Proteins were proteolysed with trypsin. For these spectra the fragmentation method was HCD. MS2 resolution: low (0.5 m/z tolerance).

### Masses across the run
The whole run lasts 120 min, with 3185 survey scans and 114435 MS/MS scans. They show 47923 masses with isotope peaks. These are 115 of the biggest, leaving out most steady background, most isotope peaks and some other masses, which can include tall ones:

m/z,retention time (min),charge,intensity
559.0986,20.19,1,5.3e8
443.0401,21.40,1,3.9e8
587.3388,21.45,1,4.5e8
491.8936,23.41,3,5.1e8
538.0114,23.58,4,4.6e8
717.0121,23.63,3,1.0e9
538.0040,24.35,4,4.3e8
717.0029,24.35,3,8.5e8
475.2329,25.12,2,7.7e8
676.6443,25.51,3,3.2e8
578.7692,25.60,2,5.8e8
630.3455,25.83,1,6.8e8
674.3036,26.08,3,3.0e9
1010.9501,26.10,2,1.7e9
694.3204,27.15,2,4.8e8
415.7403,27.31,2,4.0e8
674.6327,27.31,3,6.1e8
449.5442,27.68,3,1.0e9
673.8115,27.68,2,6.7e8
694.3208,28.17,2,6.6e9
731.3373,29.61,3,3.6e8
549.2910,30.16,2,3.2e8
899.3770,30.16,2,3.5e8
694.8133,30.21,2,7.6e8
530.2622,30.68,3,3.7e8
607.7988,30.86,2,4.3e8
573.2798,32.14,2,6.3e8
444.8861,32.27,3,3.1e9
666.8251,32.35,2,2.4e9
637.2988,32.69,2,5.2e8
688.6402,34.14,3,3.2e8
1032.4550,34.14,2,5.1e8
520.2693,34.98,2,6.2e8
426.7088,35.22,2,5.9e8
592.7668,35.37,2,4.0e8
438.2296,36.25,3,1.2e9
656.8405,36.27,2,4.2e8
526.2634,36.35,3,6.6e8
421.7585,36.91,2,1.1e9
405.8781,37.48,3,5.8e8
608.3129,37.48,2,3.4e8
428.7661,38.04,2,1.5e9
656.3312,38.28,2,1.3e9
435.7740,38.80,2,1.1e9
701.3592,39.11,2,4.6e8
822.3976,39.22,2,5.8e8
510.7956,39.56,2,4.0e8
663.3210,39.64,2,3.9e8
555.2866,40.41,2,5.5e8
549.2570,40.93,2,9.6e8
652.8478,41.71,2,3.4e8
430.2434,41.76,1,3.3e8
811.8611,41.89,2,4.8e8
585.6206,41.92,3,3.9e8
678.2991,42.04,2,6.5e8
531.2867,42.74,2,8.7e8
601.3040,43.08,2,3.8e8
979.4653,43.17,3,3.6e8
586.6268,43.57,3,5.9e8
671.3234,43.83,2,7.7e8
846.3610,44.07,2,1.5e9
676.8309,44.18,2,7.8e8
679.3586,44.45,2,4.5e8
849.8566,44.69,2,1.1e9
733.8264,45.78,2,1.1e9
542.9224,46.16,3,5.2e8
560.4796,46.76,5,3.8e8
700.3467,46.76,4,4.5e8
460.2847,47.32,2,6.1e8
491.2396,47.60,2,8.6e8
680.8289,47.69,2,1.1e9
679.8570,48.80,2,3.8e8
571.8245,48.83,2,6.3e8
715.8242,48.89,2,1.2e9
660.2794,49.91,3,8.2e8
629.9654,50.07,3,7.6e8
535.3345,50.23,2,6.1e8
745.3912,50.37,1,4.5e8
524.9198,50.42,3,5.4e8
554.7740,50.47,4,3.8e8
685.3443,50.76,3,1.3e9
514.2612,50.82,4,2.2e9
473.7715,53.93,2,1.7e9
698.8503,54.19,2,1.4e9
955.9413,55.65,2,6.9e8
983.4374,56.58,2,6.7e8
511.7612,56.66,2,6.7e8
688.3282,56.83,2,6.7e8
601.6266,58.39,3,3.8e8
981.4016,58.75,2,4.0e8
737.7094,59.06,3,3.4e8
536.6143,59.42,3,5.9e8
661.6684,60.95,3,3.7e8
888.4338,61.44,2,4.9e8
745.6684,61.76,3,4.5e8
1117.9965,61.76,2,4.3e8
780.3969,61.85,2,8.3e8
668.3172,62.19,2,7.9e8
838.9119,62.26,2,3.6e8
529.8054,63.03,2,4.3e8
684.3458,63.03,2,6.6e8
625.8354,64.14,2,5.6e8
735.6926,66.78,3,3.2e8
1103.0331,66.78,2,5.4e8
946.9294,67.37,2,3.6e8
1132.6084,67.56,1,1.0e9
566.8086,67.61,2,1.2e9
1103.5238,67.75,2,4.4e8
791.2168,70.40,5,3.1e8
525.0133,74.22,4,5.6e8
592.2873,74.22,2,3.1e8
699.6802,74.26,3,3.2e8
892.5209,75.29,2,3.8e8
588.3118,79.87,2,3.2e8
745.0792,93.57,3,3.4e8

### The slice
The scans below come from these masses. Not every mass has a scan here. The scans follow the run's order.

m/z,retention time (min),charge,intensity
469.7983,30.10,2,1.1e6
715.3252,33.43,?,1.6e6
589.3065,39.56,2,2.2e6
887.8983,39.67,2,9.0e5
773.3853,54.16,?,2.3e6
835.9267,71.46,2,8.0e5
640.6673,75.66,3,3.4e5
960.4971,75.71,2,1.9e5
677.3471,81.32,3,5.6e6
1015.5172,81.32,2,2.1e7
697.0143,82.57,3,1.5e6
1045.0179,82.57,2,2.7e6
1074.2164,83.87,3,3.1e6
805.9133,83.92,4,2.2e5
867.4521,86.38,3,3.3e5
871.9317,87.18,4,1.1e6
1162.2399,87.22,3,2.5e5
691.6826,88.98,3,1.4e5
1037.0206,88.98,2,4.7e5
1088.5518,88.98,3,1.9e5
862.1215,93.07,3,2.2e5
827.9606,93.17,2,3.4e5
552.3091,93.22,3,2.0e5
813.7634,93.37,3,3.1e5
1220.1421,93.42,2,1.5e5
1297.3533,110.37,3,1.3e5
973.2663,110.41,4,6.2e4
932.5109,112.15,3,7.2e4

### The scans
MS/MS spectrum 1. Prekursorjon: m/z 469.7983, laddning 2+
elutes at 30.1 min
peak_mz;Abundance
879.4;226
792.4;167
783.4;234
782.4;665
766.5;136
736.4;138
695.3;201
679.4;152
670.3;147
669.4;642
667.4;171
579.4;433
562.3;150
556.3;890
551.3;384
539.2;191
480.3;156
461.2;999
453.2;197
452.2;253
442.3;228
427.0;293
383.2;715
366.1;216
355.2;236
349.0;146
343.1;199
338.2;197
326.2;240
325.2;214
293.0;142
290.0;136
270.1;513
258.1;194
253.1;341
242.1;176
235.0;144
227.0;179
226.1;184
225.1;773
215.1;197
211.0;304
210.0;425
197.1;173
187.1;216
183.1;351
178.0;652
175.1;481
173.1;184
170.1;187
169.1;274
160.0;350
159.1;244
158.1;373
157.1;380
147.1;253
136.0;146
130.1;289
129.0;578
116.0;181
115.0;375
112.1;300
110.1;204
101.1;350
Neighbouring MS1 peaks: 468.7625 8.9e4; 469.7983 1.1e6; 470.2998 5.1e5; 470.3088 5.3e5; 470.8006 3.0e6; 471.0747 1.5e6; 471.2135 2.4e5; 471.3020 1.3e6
Ions assigned: 175.1 y1 +R; 556.3 y5; 669.4 y6 +L; 782.4 y7 +L; 270.1 b2 +RL; 383.2 b3 +L; 480.3 b4 +P; 579.4 b5 +V; 157.1 y1-H2O; 215.1 y2-NH3; 343.1 y3-NH3; 539.2 y5-NH3; 253.1 b2-NH3; 366.1 b3-NH3; 562.3 b5-NH3; 129.0 a1; 242.1 a2; 355.2 a3; 736.4 a7; 670.3 y6+i; 783.4 y7+i
Match: RLLPVQGR
Posterior probability: 99%

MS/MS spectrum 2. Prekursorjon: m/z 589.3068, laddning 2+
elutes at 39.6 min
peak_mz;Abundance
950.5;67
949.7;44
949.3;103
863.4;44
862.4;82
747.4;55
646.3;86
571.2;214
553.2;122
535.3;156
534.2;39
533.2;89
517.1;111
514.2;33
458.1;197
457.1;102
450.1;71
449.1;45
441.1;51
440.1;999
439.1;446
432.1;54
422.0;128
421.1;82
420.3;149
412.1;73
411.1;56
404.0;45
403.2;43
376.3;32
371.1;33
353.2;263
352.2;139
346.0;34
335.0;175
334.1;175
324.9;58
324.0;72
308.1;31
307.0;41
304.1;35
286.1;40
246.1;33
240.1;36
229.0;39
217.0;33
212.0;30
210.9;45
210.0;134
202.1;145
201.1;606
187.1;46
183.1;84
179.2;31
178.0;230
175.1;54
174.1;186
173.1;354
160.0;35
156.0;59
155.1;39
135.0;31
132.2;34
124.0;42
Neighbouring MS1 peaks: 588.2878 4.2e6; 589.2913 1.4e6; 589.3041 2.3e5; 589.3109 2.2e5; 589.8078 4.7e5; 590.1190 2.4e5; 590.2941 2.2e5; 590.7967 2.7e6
Ions assigned: 246.1 y2 +AR; 420.3 y4 +SS; 533.2 y5 +L; 646.3 y6 +I; 747.4 y7 +T; 862.4 y8 +D; 949.3 y9 +S; 514.2 b5-H2O; 201.1 a2; 534.2 y5+i; 863.4 y8+i
Match: EVSDTILSSAR
Posterior probability: 99%

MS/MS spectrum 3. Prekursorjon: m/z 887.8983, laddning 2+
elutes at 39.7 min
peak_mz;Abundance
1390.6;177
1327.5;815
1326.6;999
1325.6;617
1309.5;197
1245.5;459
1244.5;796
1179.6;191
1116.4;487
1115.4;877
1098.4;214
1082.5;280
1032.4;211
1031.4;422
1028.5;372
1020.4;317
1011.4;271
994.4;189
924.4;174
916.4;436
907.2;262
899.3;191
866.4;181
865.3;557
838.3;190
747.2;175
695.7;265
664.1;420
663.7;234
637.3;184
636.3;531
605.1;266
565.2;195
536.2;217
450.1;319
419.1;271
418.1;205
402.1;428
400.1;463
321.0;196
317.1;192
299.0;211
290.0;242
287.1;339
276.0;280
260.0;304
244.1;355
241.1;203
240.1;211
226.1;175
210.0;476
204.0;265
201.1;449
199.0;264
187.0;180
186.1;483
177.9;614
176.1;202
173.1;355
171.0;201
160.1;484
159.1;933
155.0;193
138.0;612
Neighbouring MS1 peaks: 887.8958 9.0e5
Ions assigned: 402.1 y3 +QVR; 565.2 y4 +Y; 636.3 y5 +A; 865.3 y7 +ND; 1028.5 y8 +Y; 1115.4 y9 +S; 1244.5 y10 +E; 159.1 b2 +TG; 418.1 b5 +SGD; 747.2 b8 +IES; 1011.4 y8-NH3; 1098.4 y9-NH3; 400.1 b5-H2O; 637.3 y5+i; 866.4 y7+i; 1116.4 y9+i; 1245.5 y10+i
Match: TGSGDIESYNDAYQVR
Posterior probability: 99%

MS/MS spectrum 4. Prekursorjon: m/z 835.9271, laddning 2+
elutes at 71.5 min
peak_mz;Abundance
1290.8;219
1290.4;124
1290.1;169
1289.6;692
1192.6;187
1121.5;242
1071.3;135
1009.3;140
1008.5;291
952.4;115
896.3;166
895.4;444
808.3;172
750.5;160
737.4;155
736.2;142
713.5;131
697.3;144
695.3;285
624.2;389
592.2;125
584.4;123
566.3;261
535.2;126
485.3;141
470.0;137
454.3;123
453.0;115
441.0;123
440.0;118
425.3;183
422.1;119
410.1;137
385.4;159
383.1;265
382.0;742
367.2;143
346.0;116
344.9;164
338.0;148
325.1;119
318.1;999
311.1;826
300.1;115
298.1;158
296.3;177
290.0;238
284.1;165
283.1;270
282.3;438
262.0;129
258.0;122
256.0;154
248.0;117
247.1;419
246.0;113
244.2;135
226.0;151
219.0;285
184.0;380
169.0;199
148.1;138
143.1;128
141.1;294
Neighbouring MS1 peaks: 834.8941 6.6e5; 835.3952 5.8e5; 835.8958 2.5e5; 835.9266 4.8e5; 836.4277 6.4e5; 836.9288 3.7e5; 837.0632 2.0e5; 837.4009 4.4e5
Ions assigned: 262.0 y2 +DK; 425.3 y3 +Y; 624.2 y5 +AQ; 695.3 y6 +A; 808.3 y7 +L; 895.4 y8 +S; 1008.5 y9 +L; 1121.5 y10 +I; 1192.6 y11 +A; 1289.6 y12 +P; 311.1 b2 +M[Oxidation]Y; 382.0 b3 +A; 383.1 b3+i; 896.3 y8+i
Match: M[Oxidation]YAPAILSLAAQYDK
Posterior probability: 99%

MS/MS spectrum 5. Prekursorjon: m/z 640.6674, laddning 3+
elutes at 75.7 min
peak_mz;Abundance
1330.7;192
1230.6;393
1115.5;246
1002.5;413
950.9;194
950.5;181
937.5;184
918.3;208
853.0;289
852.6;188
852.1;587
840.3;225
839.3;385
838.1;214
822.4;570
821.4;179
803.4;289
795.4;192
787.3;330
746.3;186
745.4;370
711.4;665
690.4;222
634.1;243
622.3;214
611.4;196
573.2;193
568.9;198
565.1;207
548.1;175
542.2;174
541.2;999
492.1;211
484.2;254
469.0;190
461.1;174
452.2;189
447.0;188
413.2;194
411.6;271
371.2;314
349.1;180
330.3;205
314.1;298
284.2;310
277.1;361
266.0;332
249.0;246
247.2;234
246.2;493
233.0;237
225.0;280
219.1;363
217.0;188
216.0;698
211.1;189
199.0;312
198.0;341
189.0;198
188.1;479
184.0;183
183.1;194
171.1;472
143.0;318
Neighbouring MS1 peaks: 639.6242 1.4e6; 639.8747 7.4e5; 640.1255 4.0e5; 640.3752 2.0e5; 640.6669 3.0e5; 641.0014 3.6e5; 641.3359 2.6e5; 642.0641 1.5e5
Ions assigned: 284.2 y2 +HK; 371.2 y3 +S; 484.2 y4 +L; 711.4 y7 +AVG; 839.3 y8 +Q; 1002.5 y9 +Y; 1115.5 y10 +L; 1230.6 y11 +D; 568.9 y15^3; 216.0 b2 +NT; 492.1 b4 +EF; 918.3 b8; 266.0 y2-H2O; 622.3 y6-H2O; 821.4 y8-H2O; 198.0 b2-H2O; 573.2 b5-H2O; 787.3 b7-H2O; 188.1 a2; 541.2 y5 or b9^2; 690.4 b6 or b12^2; 840.3 y8+i
Match: NTEFVVDLYQAVGLSHK
Posterior probability: 99%

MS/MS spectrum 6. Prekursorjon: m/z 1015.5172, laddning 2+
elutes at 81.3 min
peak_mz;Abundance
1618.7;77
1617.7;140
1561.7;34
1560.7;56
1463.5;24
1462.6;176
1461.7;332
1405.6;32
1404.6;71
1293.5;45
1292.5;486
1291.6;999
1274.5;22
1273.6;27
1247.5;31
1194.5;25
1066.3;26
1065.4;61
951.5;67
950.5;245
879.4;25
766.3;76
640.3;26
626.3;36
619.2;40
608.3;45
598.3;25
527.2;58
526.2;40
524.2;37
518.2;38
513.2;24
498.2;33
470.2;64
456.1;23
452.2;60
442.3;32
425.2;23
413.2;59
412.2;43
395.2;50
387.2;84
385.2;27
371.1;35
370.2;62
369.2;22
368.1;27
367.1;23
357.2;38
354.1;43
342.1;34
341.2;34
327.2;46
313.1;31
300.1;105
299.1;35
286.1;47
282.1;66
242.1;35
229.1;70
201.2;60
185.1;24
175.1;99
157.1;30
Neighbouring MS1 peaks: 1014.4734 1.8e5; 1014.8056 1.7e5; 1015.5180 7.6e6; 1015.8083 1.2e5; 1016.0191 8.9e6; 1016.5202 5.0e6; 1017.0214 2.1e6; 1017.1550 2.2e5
Ions assigned: 175.1 y1 +R; 387.2 y3 +PD; 518.2 y4 +M; 619.2 y5 +T; 766.3 y6 +F; 879.4 y7 +I; 950.5 y8 +A; 1065.4 y9 +D; 1194.5 y10 +E; 1291.6 y11 +P; 1404.6 y12 +I; 1461.7 y13 +G; 1560.7 y14 +V; 1617.7 y15 +G; 229.1 b2 +EV; 300.1 b3 +A; 413.2 b4 +L; 470.2 b5 +G; 626.3 b7 +VG; 157.1 y1-H2O; 370.2 y3-NH3; 1273.6 y11-H2O; 282.1 b3-H2O; 395.2 b4-H2O; 452.2 b5-H2O; 608.3 b7-H2O; 201.2 a2; 385.2 a4; 442.3 a5; 951.5 y8+i; 1066.3 y9+i; 1292.5 y11+i; 1405.6 y12+i; 1462.6 y13+i; 1561.7 y14+i; 1618.7 y15+i
Match: EVALGVGIPEDAIFTMPDR
Posterior probability: 99%

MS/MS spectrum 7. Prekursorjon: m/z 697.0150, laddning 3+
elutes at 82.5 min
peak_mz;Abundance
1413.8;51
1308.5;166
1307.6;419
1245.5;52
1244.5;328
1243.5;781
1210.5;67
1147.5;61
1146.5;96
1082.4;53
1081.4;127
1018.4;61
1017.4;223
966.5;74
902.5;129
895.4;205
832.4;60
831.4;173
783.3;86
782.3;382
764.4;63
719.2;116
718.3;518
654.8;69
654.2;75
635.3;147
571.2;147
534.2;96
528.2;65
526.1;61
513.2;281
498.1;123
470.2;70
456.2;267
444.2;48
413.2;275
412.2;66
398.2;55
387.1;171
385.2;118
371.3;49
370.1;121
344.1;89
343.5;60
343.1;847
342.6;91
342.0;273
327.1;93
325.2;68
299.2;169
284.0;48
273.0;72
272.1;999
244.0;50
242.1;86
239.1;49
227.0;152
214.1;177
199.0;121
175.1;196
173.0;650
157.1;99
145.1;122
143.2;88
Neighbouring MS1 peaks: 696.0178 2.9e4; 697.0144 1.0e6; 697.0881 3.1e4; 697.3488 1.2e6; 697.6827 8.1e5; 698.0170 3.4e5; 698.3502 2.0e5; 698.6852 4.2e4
Ions assigned: 175.1 y1 +R; 387.1 y3 +PD; 534.2 y4 +M[Oxidation]; 635.3 y5 +T; 782.3 y6 +F; 895.4 y7 +I; 966.5 y8 +A; 1081.4 y9 +D; 1210.5 y10 +E; 1307.6 y11 +P; 173.0 b1 +[Carbamyl]-E; 272.1 b2 +V; 343.1 b3 +A; 456.2 b4 +L; 513.2 b5 +G; 157.1 y1-H2O; 370.1 y3-NH3; 325.2 b3-H2O; 145.1 a1; 244.0 a2; 783.3 y6+i; 1082.4 y9+i; 1308.5 y11+i
Match: [Carbamyl]-EVALGVGIPEDAIFTM[Oxidation]PDR
Posterior probability: 90%

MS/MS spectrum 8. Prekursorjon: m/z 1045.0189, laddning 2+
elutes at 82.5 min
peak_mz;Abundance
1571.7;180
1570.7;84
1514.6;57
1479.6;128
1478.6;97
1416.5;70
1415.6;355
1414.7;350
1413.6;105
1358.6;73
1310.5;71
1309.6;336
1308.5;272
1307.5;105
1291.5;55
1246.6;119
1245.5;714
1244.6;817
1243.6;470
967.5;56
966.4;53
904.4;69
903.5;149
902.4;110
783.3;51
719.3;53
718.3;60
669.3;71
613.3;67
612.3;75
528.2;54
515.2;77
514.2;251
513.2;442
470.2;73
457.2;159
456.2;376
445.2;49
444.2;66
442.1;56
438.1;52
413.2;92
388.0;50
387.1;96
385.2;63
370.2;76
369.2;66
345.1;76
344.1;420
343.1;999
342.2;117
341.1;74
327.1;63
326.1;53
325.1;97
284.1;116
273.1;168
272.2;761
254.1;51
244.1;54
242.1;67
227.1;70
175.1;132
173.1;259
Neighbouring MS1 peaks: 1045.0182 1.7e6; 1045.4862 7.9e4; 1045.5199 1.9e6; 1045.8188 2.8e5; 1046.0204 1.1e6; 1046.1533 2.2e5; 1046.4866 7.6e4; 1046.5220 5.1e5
Same neutral mass as scan 7, in a different charge state and at about the same time. Shared peaks include scan 7's b2, b3, b4, b5, y1, y3, y8 and y11.
Ions assigned: 175.1 y1 +R; 387.1 y3 +PD; 966.4 y8; 1307.5 y11 +PED; 173.1 b1 +[Carbamyl]-E; 272.2 b2 +V; 343.1 b3 +A; 456.2 b4 +L; 513.2 b5 +G; 612.3 b6 +V; 669.3 b7 +G; 369.2 y3-H2O; 370.2 y3-NH3; 254.1 b2-H2O; 325.1 b3-H2O; 438.1 b4-H2O; 244.1 a2; 457.2 b4+i
Match: [Carbamyl]-EVALGVGIPEDAIFTM[Oxidation]PDR
Posterior probability: 90%

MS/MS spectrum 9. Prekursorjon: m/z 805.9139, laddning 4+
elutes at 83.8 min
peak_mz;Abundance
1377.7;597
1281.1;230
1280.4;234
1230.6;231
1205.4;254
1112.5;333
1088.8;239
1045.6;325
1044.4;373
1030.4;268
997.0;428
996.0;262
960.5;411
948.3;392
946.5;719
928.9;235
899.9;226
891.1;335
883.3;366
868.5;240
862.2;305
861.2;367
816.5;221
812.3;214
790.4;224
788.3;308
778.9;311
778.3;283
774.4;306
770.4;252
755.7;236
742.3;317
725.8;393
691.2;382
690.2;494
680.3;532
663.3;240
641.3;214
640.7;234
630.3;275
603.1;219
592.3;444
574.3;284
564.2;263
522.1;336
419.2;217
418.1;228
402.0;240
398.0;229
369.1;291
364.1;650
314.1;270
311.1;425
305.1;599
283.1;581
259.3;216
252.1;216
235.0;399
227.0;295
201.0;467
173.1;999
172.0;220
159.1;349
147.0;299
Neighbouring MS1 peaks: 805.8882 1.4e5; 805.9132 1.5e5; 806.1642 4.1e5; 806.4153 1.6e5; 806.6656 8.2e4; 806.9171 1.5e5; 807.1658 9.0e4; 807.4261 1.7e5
Ions assigned: 147.0 y1 +K; 305.1 y3 +TG; 418.1 y4 +L; 259.3 y5^2 +V; 1044.4 y11; 641.3 y13^2 +HV; 1377.7 y14 +P; 946.5 y19^2; 996.0 y20^2 +V; 201.0 b2 +SI; 364.1 b3 +Y; 1230.6 b10; 1088.8 b19^2; 1030.4 b18-H2O^2; 173.1 a2
Match: SIYFQPPSFYVSAQDLPHVENGGVAVLTGK
Posterior probability: 90%

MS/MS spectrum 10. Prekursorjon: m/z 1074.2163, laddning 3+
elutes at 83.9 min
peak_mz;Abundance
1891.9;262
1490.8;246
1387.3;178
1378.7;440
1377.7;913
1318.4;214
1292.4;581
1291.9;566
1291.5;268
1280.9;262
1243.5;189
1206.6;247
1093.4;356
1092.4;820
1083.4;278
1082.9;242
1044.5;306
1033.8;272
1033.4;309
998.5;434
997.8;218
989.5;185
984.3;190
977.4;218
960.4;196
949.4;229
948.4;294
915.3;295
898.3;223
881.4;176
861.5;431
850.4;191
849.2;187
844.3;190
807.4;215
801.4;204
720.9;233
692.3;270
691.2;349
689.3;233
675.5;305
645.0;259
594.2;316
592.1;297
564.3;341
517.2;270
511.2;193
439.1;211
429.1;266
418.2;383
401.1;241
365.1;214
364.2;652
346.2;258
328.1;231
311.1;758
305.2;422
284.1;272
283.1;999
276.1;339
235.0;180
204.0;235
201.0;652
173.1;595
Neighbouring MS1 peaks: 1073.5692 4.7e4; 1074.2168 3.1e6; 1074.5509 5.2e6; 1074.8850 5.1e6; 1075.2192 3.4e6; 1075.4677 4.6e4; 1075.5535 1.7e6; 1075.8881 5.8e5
Same neutral mass as scan 9, at another charge and at about the same time. The peaks in common include that scan's b2, b3, y3, y4, y11 and y14.
Ions assigned: 204.0 y2 +GK; 305.2 y3 +T; 418.2 y4 +L; 517.2 y5 +V; 801.4 y9; 1044.5 y11 +EN; 1280.9 y13 +HV; 1377.7 y14 +P; 689.3 y14^2; 1490.8 y15 +L; 1891.9 y19; 1243.5 y24^2; 1291.9 y25^2 +P; 861.5 y25^3; 201.0 b2 +SI; 364.2 b3 +Y; 511.2 b4 +F; 346.2 b3-H2O; 173.1 a2; 401.1 y4-NH3 or y9^2; 365.1 b3+i; 1378.7 y14+i
Match: SIYFQPPSFYVSAQDLPHVENGGVAVLTGK
Posterior probability: 99%

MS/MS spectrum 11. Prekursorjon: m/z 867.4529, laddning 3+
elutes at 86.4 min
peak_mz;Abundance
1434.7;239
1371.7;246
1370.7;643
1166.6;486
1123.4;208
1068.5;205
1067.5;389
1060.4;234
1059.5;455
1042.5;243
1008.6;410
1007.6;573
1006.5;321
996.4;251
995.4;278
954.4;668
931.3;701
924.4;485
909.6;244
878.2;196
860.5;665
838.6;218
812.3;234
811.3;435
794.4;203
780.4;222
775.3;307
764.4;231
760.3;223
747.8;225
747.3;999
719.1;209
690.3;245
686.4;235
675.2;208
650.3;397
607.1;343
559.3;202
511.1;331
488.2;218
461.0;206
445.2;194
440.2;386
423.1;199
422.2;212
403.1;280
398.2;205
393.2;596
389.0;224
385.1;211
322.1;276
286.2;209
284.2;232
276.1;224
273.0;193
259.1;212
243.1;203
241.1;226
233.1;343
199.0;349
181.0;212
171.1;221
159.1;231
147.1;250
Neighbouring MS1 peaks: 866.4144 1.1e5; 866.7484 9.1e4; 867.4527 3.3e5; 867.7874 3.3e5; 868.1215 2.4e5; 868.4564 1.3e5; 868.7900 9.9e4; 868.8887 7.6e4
Ions assigned: 322.1 y2 +FR; 393.2 y3 +A; 607.1 y5 +VD; 811.3 y7 +GM[Oxidation]; 924.4 y8 +L; 995.4 y9 +A; 1123.4 y10 +Q; 1434.7 y13 +PTL; 276.1 b2 +FK; 954.4 b8; 1067.5 b9 +L; 1166.6 b10 +V; 259.1 b2-NH3; 794.4 b14-H2O^2 or y7-NH3; 812.3 y7+i; 1068.5 b9+i
Match: FKVEESYALVPTLQALGM[Oxidation]VDAFR
Posterior probability: 99%

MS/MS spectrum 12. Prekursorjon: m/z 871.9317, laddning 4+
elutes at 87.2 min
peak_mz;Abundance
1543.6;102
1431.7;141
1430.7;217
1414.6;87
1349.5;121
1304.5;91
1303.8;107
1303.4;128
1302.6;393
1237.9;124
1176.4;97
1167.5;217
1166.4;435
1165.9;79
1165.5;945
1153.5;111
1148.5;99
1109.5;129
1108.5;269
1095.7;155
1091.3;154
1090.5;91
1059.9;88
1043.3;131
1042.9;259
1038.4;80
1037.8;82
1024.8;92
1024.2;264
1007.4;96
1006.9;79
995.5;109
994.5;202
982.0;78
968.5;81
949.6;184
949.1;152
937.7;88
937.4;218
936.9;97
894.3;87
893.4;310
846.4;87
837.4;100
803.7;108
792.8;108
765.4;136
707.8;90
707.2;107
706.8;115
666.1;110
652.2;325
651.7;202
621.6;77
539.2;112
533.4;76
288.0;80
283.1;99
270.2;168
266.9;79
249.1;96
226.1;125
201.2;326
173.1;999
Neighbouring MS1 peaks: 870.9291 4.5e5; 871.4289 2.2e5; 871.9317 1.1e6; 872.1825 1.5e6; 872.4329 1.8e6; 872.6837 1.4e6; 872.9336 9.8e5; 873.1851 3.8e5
Ions assigned: 539.2 y4; 652.2 y5 +L; 765.4 y6 +I; 893.4 y8 +GA; 994.5 y9 +T; 1108.5 y10 +N; 1165.5 y11 +G; 1302.6 y12 +H; 1430.7 y13 +Q; 1543.6 y14 +I; 1176.4 y20^2; 1349.5 y23^2 +C[Carbamidomethyl]AD; 949.1 y24^3 +F; 1024.2 y26^3 +PQ; 1042.9 y27^3 +G; 1095.7 y29^3 +SA; 201.2 b2 +SL; 288.0 b3 +S; 1090.5 y10-H2O; 173.1 a2; 270.2 b3-H2O or y4^2; 846.4 y15^2 or y22^3; 894.3 y8+i; 995.5 y9+i; 1109.5 y10+i; 1303.4 y12+i; 1431.7 y13+i
Match: SLSAGPQFC[Carbamidomethyl]ADRPFLFFIQHGNTGAILFC[Carbamidomethyl]GR
Posterior probability: 99%

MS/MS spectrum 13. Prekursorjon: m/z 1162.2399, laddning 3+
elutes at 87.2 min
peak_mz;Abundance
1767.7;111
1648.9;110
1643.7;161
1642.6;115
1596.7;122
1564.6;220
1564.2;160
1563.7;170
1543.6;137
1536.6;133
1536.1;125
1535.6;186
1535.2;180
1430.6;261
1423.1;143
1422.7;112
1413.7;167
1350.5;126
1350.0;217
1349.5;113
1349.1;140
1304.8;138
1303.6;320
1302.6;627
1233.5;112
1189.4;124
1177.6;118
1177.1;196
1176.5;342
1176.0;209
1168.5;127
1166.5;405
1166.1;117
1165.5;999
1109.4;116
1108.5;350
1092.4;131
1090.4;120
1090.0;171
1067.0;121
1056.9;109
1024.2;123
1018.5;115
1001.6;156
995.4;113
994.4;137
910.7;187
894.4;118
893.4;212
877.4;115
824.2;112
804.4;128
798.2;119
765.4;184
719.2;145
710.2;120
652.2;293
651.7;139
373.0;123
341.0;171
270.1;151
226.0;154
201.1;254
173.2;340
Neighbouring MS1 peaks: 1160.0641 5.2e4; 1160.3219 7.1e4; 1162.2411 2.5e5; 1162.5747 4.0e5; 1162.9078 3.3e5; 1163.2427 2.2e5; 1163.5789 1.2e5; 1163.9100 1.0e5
Same neutral mass as scan 12, in a different charge state and at about the same time. Recurring here: scan 12's y10, y11, y12, y13, y14, y20^2, y23^2 and y26^3.
Ions assigned: 652.2 y5; 765.4 y6 +I; 893.4 y8 +GA; 994.4 y9 +T; 1108.5 y10 +N; 1165.5 y11 +G; 1302.6 y12 +H; 1430.6 y13 +Q; 1543.6 y14 +I; 1176.5 y20^2; 1233.5 y21^2 +D; 1349.1 y23^2 +C[Carbamidomethyl]A; 1423.1 y24^2 +F; 1535.6 y26^2 +PQ; 1024.2 y26^3; 1563.7 y27^2 +G; 1642.6 y29^2 +SA; 201.1 b2 +SL; 824.2 b15^2; 1092.4 b19^2; 1189.4 b21^2 +HG; 341.0 b4-H2O; 173.2 a2; 270.1 b3-H2O or y4^2; 1413.7 y24-H2O^2 or y13-NH3; 894.4 y8+i; 1109.4 y10+i; 1303.6 y12+i
Match: SLSAGPQFC[Carbamidomethyl]ADRPFLFFIQHGNTGAILFC[Carbamidomethyl]GR
Posterior probability: 99%

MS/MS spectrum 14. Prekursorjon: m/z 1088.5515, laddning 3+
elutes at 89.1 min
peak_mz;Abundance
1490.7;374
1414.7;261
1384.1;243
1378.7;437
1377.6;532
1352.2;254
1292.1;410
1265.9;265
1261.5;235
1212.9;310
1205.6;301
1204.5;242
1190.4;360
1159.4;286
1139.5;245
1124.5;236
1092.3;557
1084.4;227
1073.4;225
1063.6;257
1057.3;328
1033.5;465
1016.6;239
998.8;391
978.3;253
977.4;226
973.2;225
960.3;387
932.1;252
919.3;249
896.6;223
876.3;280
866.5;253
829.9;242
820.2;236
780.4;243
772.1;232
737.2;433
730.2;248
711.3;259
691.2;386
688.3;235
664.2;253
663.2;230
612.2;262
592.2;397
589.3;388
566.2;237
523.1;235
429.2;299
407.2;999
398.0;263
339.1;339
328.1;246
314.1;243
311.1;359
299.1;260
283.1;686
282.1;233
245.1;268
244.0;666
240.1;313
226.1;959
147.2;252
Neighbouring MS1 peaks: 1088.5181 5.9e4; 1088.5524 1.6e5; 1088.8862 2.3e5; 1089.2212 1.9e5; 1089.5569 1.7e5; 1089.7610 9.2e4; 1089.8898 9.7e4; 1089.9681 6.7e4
Ions assigned: 147.2 y1 +K; 1377.6 y14; 1490.7 y15 +L; 1292.1 y25^2; 244.0 b2 +[Carbamyl]-SI; 407.2 b3 +Y; 876.3 b7; 829.9 b14^2; 226.1 b2-H2O; 1414.7 b26-H2O^2; 664.2 b5-H2O or y20^3; 1378.7 y14+i
Match: [Carbamyl]-SIYFQPPSFYVSAQDLPHVENGGVAVLTGK
Posterior probability: 40%
Alternative assignments: none of these 60%

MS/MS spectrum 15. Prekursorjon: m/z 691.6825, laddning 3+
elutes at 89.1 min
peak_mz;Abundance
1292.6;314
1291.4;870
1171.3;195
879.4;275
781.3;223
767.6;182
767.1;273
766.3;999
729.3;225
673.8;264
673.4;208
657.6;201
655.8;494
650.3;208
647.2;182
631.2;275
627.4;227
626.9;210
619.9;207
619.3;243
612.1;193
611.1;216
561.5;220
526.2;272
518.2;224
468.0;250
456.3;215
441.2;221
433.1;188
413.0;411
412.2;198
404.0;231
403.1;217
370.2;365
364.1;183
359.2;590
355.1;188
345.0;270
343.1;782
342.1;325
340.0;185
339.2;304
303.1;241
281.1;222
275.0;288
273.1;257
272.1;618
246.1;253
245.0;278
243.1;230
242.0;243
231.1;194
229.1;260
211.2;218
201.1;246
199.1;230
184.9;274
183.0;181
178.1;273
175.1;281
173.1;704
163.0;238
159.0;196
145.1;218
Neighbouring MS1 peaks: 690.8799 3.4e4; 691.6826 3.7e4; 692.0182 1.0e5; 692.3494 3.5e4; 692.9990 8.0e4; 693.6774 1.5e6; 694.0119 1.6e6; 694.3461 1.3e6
Compared with scan 7, the neutral mass is about 16.00 Da lighter. Shared peaks include scan 7's b1, b2, b3, b4 and y1. Shifted by that mass: that scan's y4 to 518.2, y5 to 619.3, y6 to 766.3, y11 to 1291.4.
Ions assigned: 175.1 y1 +R; 518.2 y4 +MPD; 619.3 y5 +T; 766.3 y6 +F; 1291.4 y11; 781.3 y14^2 +VGI; 173.1 b1 +[Carbamyl]-E; 272.1 b2 +V; 343.1 b3 +A; 456.3 b4 +L; 370.2 y3-NH3; 145.1 a1; 879.4 y7 or b9; 767.1 y6+i; 1292.6 y11+i
Match: [Carbamyl]-EVALGVGIPEDAIFTMPDR
Posterior probability: 90%

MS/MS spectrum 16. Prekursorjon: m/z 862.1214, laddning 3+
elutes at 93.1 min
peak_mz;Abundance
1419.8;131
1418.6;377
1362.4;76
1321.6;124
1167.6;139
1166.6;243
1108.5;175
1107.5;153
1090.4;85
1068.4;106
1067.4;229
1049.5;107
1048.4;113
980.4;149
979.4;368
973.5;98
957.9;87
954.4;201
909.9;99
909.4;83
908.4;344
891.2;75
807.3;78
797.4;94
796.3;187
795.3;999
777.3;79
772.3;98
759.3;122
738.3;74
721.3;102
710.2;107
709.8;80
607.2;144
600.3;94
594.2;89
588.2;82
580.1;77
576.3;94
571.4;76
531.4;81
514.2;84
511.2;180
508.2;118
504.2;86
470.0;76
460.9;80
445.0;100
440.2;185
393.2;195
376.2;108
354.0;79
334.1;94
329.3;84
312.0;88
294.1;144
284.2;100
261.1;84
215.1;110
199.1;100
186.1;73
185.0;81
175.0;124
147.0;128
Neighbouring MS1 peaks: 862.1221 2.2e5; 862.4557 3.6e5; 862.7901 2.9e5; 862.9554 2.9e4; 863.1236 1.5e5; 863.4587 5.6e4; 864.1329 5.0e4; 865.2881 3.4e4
Relative to scan 11, the neutral mass is about 15.99 Da lighter. Shared peaks include that scan's b8, b9, b10, y3 and y5. Shifted by that mass: scan 11's y7 to 795.3, y8 to 908.4, y9 to 979.4, y10 to 1107.5, y13 to 1418.6.
Ions assigned: 175.0 y1 +R; 393.2 y3 +AF; 508.2 y4 +D; 607.2 y5 +V; 738.3 y6 +M; 795.3 y7 +G; 908.4 y8 +L; 979.4 y9 +A; 1107.5 y10 +Q; 1321.6 y12 +TL; 1418.6 y13 +P; 710.2 y13^2; 759.3 y14^2 +V; 504.2 b4; 954.4 b8; 1067.4 b9 +L; 1166.6 b10 +V; 376.2 y3-NH3; 721.3 y6-NH3; 777.3 y7-H2O; 1090.4 y10-NH3; 796.3 y7+i; 909.4 y8+i; 980.4 y9+i; 1068.4 b9+i; 1167.6 b10+i; 1419.8 y13+i
Match: FKVEESYALVPTLQALGMVDAFR
Posterior probability: 99%

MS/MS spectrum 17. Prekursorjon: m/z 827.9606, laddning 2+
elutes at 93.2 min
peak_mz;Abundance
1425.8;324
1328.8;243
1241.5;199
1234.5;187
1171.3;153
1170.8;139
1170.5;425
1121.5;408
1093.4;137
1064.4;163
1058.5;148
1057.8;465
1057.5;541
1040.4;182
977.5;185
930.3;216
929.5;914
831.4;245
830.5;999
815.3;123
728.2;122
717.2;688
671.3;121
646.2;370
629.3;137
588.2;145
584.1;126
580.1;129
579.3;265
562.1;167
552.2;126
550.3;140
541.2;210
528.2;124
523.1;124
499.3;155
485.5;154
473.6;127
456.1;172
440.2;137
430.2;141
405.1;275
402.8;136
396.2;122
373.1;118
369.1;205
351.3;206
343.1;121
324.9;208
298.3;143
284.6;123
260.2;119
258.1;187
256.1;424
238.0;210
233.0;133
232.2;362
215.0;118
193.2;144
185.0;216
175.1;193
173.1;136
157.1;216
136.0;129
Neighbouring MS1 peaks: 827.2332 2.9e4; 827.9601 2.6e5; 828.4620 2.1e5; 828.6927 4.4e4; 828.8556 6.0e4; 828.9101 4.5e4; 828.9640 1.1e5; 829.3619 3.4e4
Ions assigned: 175.1 y1 +R; 232.2 y2 +G; 646.2 y6; 717.2 y7 +A; 830.5 y8 +L; 929.5 y9 +V; 1057.5 y10 +Q; 1170.5 y11 +L; 1241.5 y12 +A; 1328.8 y13 +S; 1425.8 y14 +P; 157.1 y1-H2O; 215.0 y2-NH3; 541.2 y5-H2O; 629.3 y6-NH3; 396.2 b5-H2O; 831.4 y8+i; 930.3 y9+i
Match: AASPSALQVLASVLDGR
Posterior probability: 99%

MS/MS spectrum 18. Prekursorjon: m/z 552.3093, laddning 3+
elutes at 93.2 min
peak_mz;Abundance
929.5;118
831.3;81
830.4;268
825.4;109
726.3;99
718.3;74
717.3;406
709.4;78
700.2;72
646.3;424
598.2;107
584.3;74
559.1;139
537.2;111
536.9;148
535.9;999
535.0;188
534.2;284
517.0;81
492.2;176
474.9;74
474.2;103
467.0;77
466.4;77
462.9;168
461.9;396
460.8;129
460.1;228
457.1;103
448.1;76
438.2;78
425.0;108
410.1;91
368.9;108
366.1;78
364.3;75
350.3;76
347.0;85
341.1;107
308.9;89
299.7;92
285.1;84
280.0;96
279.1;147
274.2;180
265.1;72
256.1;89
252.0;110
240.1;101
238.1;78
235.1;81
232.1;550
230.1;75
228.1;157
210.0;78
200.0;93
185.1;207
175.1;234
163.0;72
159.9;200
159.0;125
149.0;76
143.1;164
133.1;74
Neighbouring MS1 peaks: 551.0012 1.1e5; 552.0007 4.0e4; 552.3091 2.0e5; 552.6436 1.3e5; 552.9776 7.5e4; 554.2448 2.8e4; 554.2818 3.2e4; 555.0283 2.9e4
Same neutral mass as scan 17, at another charge and at about the same time. Recurring here: scan 17's y1, y2, y6, y7, y8 and y9.
Ions assigned: 175.1 y1 +R; 232.1 y2 +G; 347.0 y3 +D; 460.1 y4 +L; 559.1 y5 +V; 646.3 y6 +S; 717.3 y7 +A; 830.4 y8 +L; 929.5 y9 +V; 143.1 b2 +AA; 230.1 b3 +S; 726.3 b8; 825.4 b9 +V; 700.2 y7-NH3; 709.4 b8-NH3; 460.8 b10-H2O^2; 457.1 a6; 598.2 b7 or b13^2; 718.3 y7+i; 831.3 y8+i
Match: AASPSALQVLASVLDGR
Posterior probability: 99%

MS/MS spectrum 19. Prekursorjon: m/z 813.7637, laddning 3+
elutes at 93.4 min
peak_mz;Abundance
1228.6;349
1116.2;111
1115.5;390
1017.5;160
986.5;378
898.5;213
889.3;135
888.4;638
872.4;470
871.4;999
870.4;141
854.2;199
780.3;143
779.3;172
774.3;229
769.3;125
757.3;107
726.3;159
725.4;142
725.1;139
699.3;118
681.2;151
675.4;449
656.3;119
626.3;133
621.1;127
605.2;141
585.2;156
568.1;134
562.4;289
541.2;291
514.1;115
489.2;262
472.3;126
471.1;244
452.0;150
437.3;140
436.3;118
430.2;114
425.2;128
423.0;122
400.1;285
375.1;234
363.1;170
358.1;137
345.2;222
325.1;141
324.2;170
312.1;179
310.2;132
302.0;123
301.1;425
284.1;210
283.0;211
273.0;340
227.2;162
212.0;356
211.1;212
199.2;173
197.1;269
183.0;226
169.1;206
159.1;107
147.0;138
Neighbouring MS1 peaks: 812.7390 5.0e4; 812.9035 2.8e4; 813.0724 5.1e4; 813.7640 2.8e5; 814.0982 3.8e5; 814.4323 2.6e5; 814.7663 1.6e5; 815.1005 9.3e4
Ions assigned: 147.0 y1 +K; 562.4 y5; 675.4 y6 +L; 774.3 y7 +V; 871.4 y8 +P; 436.3 y8^2; 986.5 y9 +D; 1115.5 y10 +E; 1228.6 y11 +L; 301.1 b2 +NW; 400.1 b3 +V; 514.1 b4 +N; 725.4 b6 +PN; 888.4 b7 +Y; 283.0 b2-H2O; 870.4 b7-H2O; 273.0 a2; 159.1 imm. W; 872.4 y8+i; 889.3 b7+i
Match: NWVNPNYPILLEDPVLC[Carbamidomethyl]AIAK
Posterior probability: 99%

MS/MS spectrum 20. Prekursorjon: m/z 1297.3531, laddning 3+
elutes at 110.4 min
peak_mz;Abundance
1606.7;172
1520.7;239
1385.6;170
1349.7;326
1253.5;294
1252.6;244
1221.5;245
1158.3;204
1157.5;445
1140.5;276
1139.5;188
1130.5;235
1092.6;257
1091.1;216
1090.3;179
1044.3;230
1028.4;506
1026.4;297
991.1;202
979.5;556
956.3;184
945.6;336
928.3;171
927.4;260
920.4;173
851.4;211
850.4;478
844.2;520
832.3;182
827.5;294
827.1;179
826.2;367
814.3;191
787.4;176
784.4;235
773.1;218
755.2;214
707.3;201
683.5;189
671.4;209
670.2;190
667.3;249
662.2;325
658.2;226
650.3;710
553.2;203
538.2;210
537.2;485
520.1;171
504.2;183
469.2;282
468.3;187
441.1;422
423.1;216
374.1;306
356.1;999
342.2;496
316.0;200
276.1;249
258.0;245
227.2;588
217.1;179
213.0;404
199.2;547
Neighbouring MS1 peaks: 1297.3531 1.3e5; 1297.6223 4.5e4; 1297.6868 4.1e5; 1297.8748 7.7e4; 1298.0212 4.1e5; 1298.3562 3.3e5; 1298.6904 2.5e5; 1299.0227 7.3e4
Ions assigned: 276.1 y2 +EK; 423.1 y3 +F; 537.2 y4 +N; 650.3 y5 +I; 850.4 y7 +SI; 979.5 y8 +E; 1092.6 y9 +L; 1349.7 y11 +EQ; 1606.7 y14 +SGL; 227.2 b2 +IL; 356.1 b3 +E; 784.4 b7; 1028.4 b19^2; 1520.7 b28^2; 199.2 a2; 538.2 y4+i; 851.4 y7+i
Match: ILELPFANGTMSMLVLLPDEVSGLEQLESIINFEK
Posterior probability: 90%

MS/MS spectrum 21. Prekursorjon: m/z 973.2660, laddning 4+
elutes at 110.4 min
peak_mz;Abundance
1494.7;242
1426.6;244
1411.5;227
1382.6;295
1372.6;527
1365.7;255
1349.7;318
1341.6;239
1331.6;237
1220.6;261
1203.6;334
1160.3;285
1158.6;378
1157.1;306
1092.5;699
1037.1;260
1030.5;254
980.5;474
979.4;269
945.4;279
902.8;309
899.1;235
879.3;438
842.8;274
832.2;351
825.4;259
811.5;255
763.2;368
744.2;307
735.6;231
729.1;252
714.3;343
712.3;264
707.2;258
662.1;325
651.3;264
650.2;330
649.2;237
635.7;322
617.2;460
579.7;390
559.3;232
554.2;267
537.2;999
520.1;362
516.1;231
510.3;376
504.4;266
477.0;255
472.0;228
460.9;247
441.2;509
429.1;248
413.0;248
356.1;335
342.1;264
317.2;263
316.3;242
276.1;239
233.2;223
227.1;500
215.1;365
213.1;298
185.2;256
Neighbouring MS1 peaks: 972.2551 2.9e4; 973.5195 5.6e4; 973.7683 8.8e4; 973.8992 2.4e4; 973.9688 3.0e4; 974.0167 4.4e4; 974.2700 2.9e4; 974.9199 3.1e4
The same neutral mass as scan 20, in a different charge state and at about the same time. Recurring here: scan 20's b2, b3, y2, y4, y5, y8, y9 and y11.
Ions assigned: 276.1 y2 +EK; 537.2 y4 +NF; 650.2 y5 +I; 763.2 y6 +I; 979.4 y8 +ES; 1092.5 y9 +L; 1220.6 y10 +Q; 1349.7 y11 +E; 227.1 b2 +IL; 356.1 b3 +E; 520.1 y4-NH3; 1203.6 y10-NH3; 1331.6 y11-H2O
Match: ILELPFANGTMSMLVLLPDEVSGLEQLESIINFEK
Posterior probability: 90%

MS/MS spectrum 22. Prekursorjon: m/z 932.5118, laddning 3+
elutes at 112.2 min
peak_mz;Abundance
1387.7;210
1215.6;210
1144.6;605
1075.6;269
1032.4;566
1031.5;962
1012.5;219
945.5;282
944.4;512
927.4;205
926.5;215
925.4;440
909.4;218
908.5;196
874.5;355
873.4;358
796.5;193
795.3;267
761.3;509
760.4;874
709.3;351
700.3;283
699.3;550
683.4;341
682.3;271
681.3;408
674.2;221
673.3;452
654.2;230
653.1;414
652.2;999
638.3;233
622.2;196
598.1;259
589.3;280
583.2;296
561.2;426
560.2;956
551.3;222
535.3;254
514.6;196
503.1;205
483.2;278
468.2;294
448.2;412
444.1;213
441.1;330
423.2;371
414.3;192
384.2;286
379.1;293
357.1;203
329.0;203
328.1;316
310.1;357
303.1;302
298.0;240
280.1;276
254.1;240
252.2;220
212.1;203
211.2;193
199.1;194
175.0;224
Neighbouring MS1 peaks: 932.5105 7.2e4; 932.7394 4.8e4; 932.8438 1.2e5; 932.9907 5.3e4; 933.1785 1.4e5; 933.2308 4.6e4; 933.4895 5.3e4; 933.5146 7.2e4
Ions assigned: 175.0 y1 +R; 303.1 y2 +Q; 503.1 y4 +AE; 252.2 y4^2; 560.2 y5 +G; 673.3 y6 +L; 760.4 y7 +S; 873.4 y8 +L; 944.4 y9 +A; 1031.5 y10 +S; 1144.6 y11 +L; 1215.6 y12 +A; 1387.7 y14 +AT; 699.3 b7; 925.4 b9 +LL; 1012.5 b10 +S; 414.3 y3-H2O; 468.2 b5-H2O; 583.2 b6-NH3; 681.3 b7-H2O; 795.3 b8-NH3; 561.2 y5+i; 674.2 y6+i; 700.3 b7+i; 761.3 y7+i; 926.5 b9+i; 945.5 y9+i; 1032.4 y10+i
Match: ESPTANVLLSPLSVATALSALSLGAEQR
Posterior probability: 99%

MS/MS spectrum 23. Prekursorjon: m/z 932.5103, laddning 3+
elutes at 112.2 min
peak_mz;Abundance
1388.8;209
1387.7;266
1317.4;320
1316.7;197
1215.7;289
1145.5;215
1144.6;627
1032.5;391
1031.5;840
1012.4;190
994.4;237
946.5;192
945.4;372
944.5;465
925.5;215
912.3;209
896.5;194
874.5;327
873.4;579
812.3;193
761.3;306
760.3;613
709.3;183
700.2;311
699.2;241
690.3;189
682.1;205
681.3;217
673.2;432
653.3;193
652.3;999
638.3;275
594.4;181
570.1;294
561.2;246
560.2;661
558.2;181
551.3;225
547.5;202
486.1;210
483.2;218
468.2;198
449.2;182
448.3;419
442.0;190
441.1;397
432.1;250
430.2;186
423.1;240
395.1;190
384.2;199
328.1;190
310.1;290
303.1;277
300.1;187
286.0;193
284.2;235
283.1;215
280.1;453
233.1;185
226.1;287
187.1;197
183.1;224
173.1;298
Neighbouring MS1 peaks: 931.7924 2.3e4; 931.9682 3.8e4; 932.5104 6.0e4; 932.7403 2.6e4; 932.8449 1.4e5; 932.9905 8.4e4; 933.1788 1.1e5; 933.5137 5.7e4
Same precursor as scan 22 and at about the same time. Recurring here: that scan's y6, y7, y8, y9, y10, y11, y12 and y14.
Ions assigned: 303.1 y2 +QR; 432.1 y3 +E; 560.2 y5 +GA; 673.2 y6 +L; 760.3 y7 +S; 873.4 y8 +L; 944.5 y9 +A; 1031.5 y10 +S; 1144.6 y11 +L; 1215.7 y12 +A; 1316.7 y13 +T; 1387.7 y14 +A; 486.1 b5; 699.2 b7 +NV; 812.3 b8 +L; 925.5 b9 +L; 1012.4 b10 +S; 468.2 b5-H2O; 681.3 b7-H2O; 994.4 b10-H2O; 286.0 a3 or y2-NH3; 561.2 y5+i; 761.3 y7+i; 874.5 y8+i; 1032.5 y10+i; 1145.5 y11+i; 1388.8 y14+i
Match: ESPTANVLLSPLSVATALSALSLGAEQR
Posterior probability: 99%

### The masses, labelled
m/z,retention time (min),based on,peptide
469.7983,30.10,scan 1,RLLPVQGR
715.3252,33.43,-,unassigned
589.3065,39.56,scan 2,EVSDTILSSAR
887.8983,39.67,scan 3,TGSGDIESYNDAYQVR
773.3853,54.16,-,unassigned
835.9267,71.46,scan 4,M[Oxidation]YAPAILSLAAQYDK
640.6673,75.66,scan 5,NTEFVVDLYQAVGLSHK
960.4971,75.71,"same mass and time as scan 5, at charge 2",NTEFVVDLYQAVGLSHK
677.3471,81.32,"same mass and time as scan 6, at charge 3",EVALGVGIPEDAIFTMPDR
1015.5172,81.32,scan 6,EVALGVGIPEDAIFTMPDR
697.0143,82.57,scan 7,[Carbamyl]-EVALGVGIPEDAIFTM[Oxidation]PDR
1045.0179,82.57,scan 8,[Carbamyl]-EVALGVGIPEDAIFTM[Oxidation]PDR
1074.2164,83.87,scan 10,SIYFQPPSFYVSAQDLPHVENGGVAVLTGK
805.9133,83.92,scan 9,SIYFQPPSFYVSAQDLPHVENGGVAVLTGK
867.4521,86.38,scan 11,FKVEESYALVPTLQALGM[Oxidation]VDAFR
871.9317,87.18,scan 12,SLSAGPQFC[Carbamidomethyl]ADRPFLFFIQHGNTGAILFC[Carbamidomethyl]GR
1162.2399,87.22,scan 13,SLSAGPQFC[Carbamidomethyl]ADRPFLFFIQHGNTGAILFC[Carbamidomethyl]GR
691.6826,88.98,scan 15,[Carbamyl]-EVALGVGIPEDAIFTMPDR
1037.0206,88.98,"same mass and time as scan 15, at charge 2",[Carbamyl]-EVALGVGIPEDAIFTMPDR
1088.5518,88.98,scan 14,[Carbamyl]-SIYFQPPSFYVSAQDLPHVENGGVAVLTGK (only a guess)
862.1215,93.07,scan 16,FKVEESYALVPTLQALGMVDAFR
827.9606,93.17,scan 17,AASPSALQVLASVLDGR
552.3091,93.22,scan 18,AASPSALQVLASVLDGR
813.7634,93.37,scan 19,NWVNPNYPILLEDPVLC[Carbamidomethyl]AIAK
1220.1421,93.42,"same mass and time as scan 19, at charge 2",NWVNPNYPILLEDPVLC[Carbamidomethyl]AIAK
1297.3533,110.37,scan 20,ILELPFANGTMSMLVLLPDEVSGLEQLESIINFEK
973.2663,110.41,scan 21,ILELPFANGTMSMLVLLPDEVSGLEQLESIINFEK
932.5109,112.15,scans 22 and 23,ESPTANVLLSPLSVATALSALSLGAEQR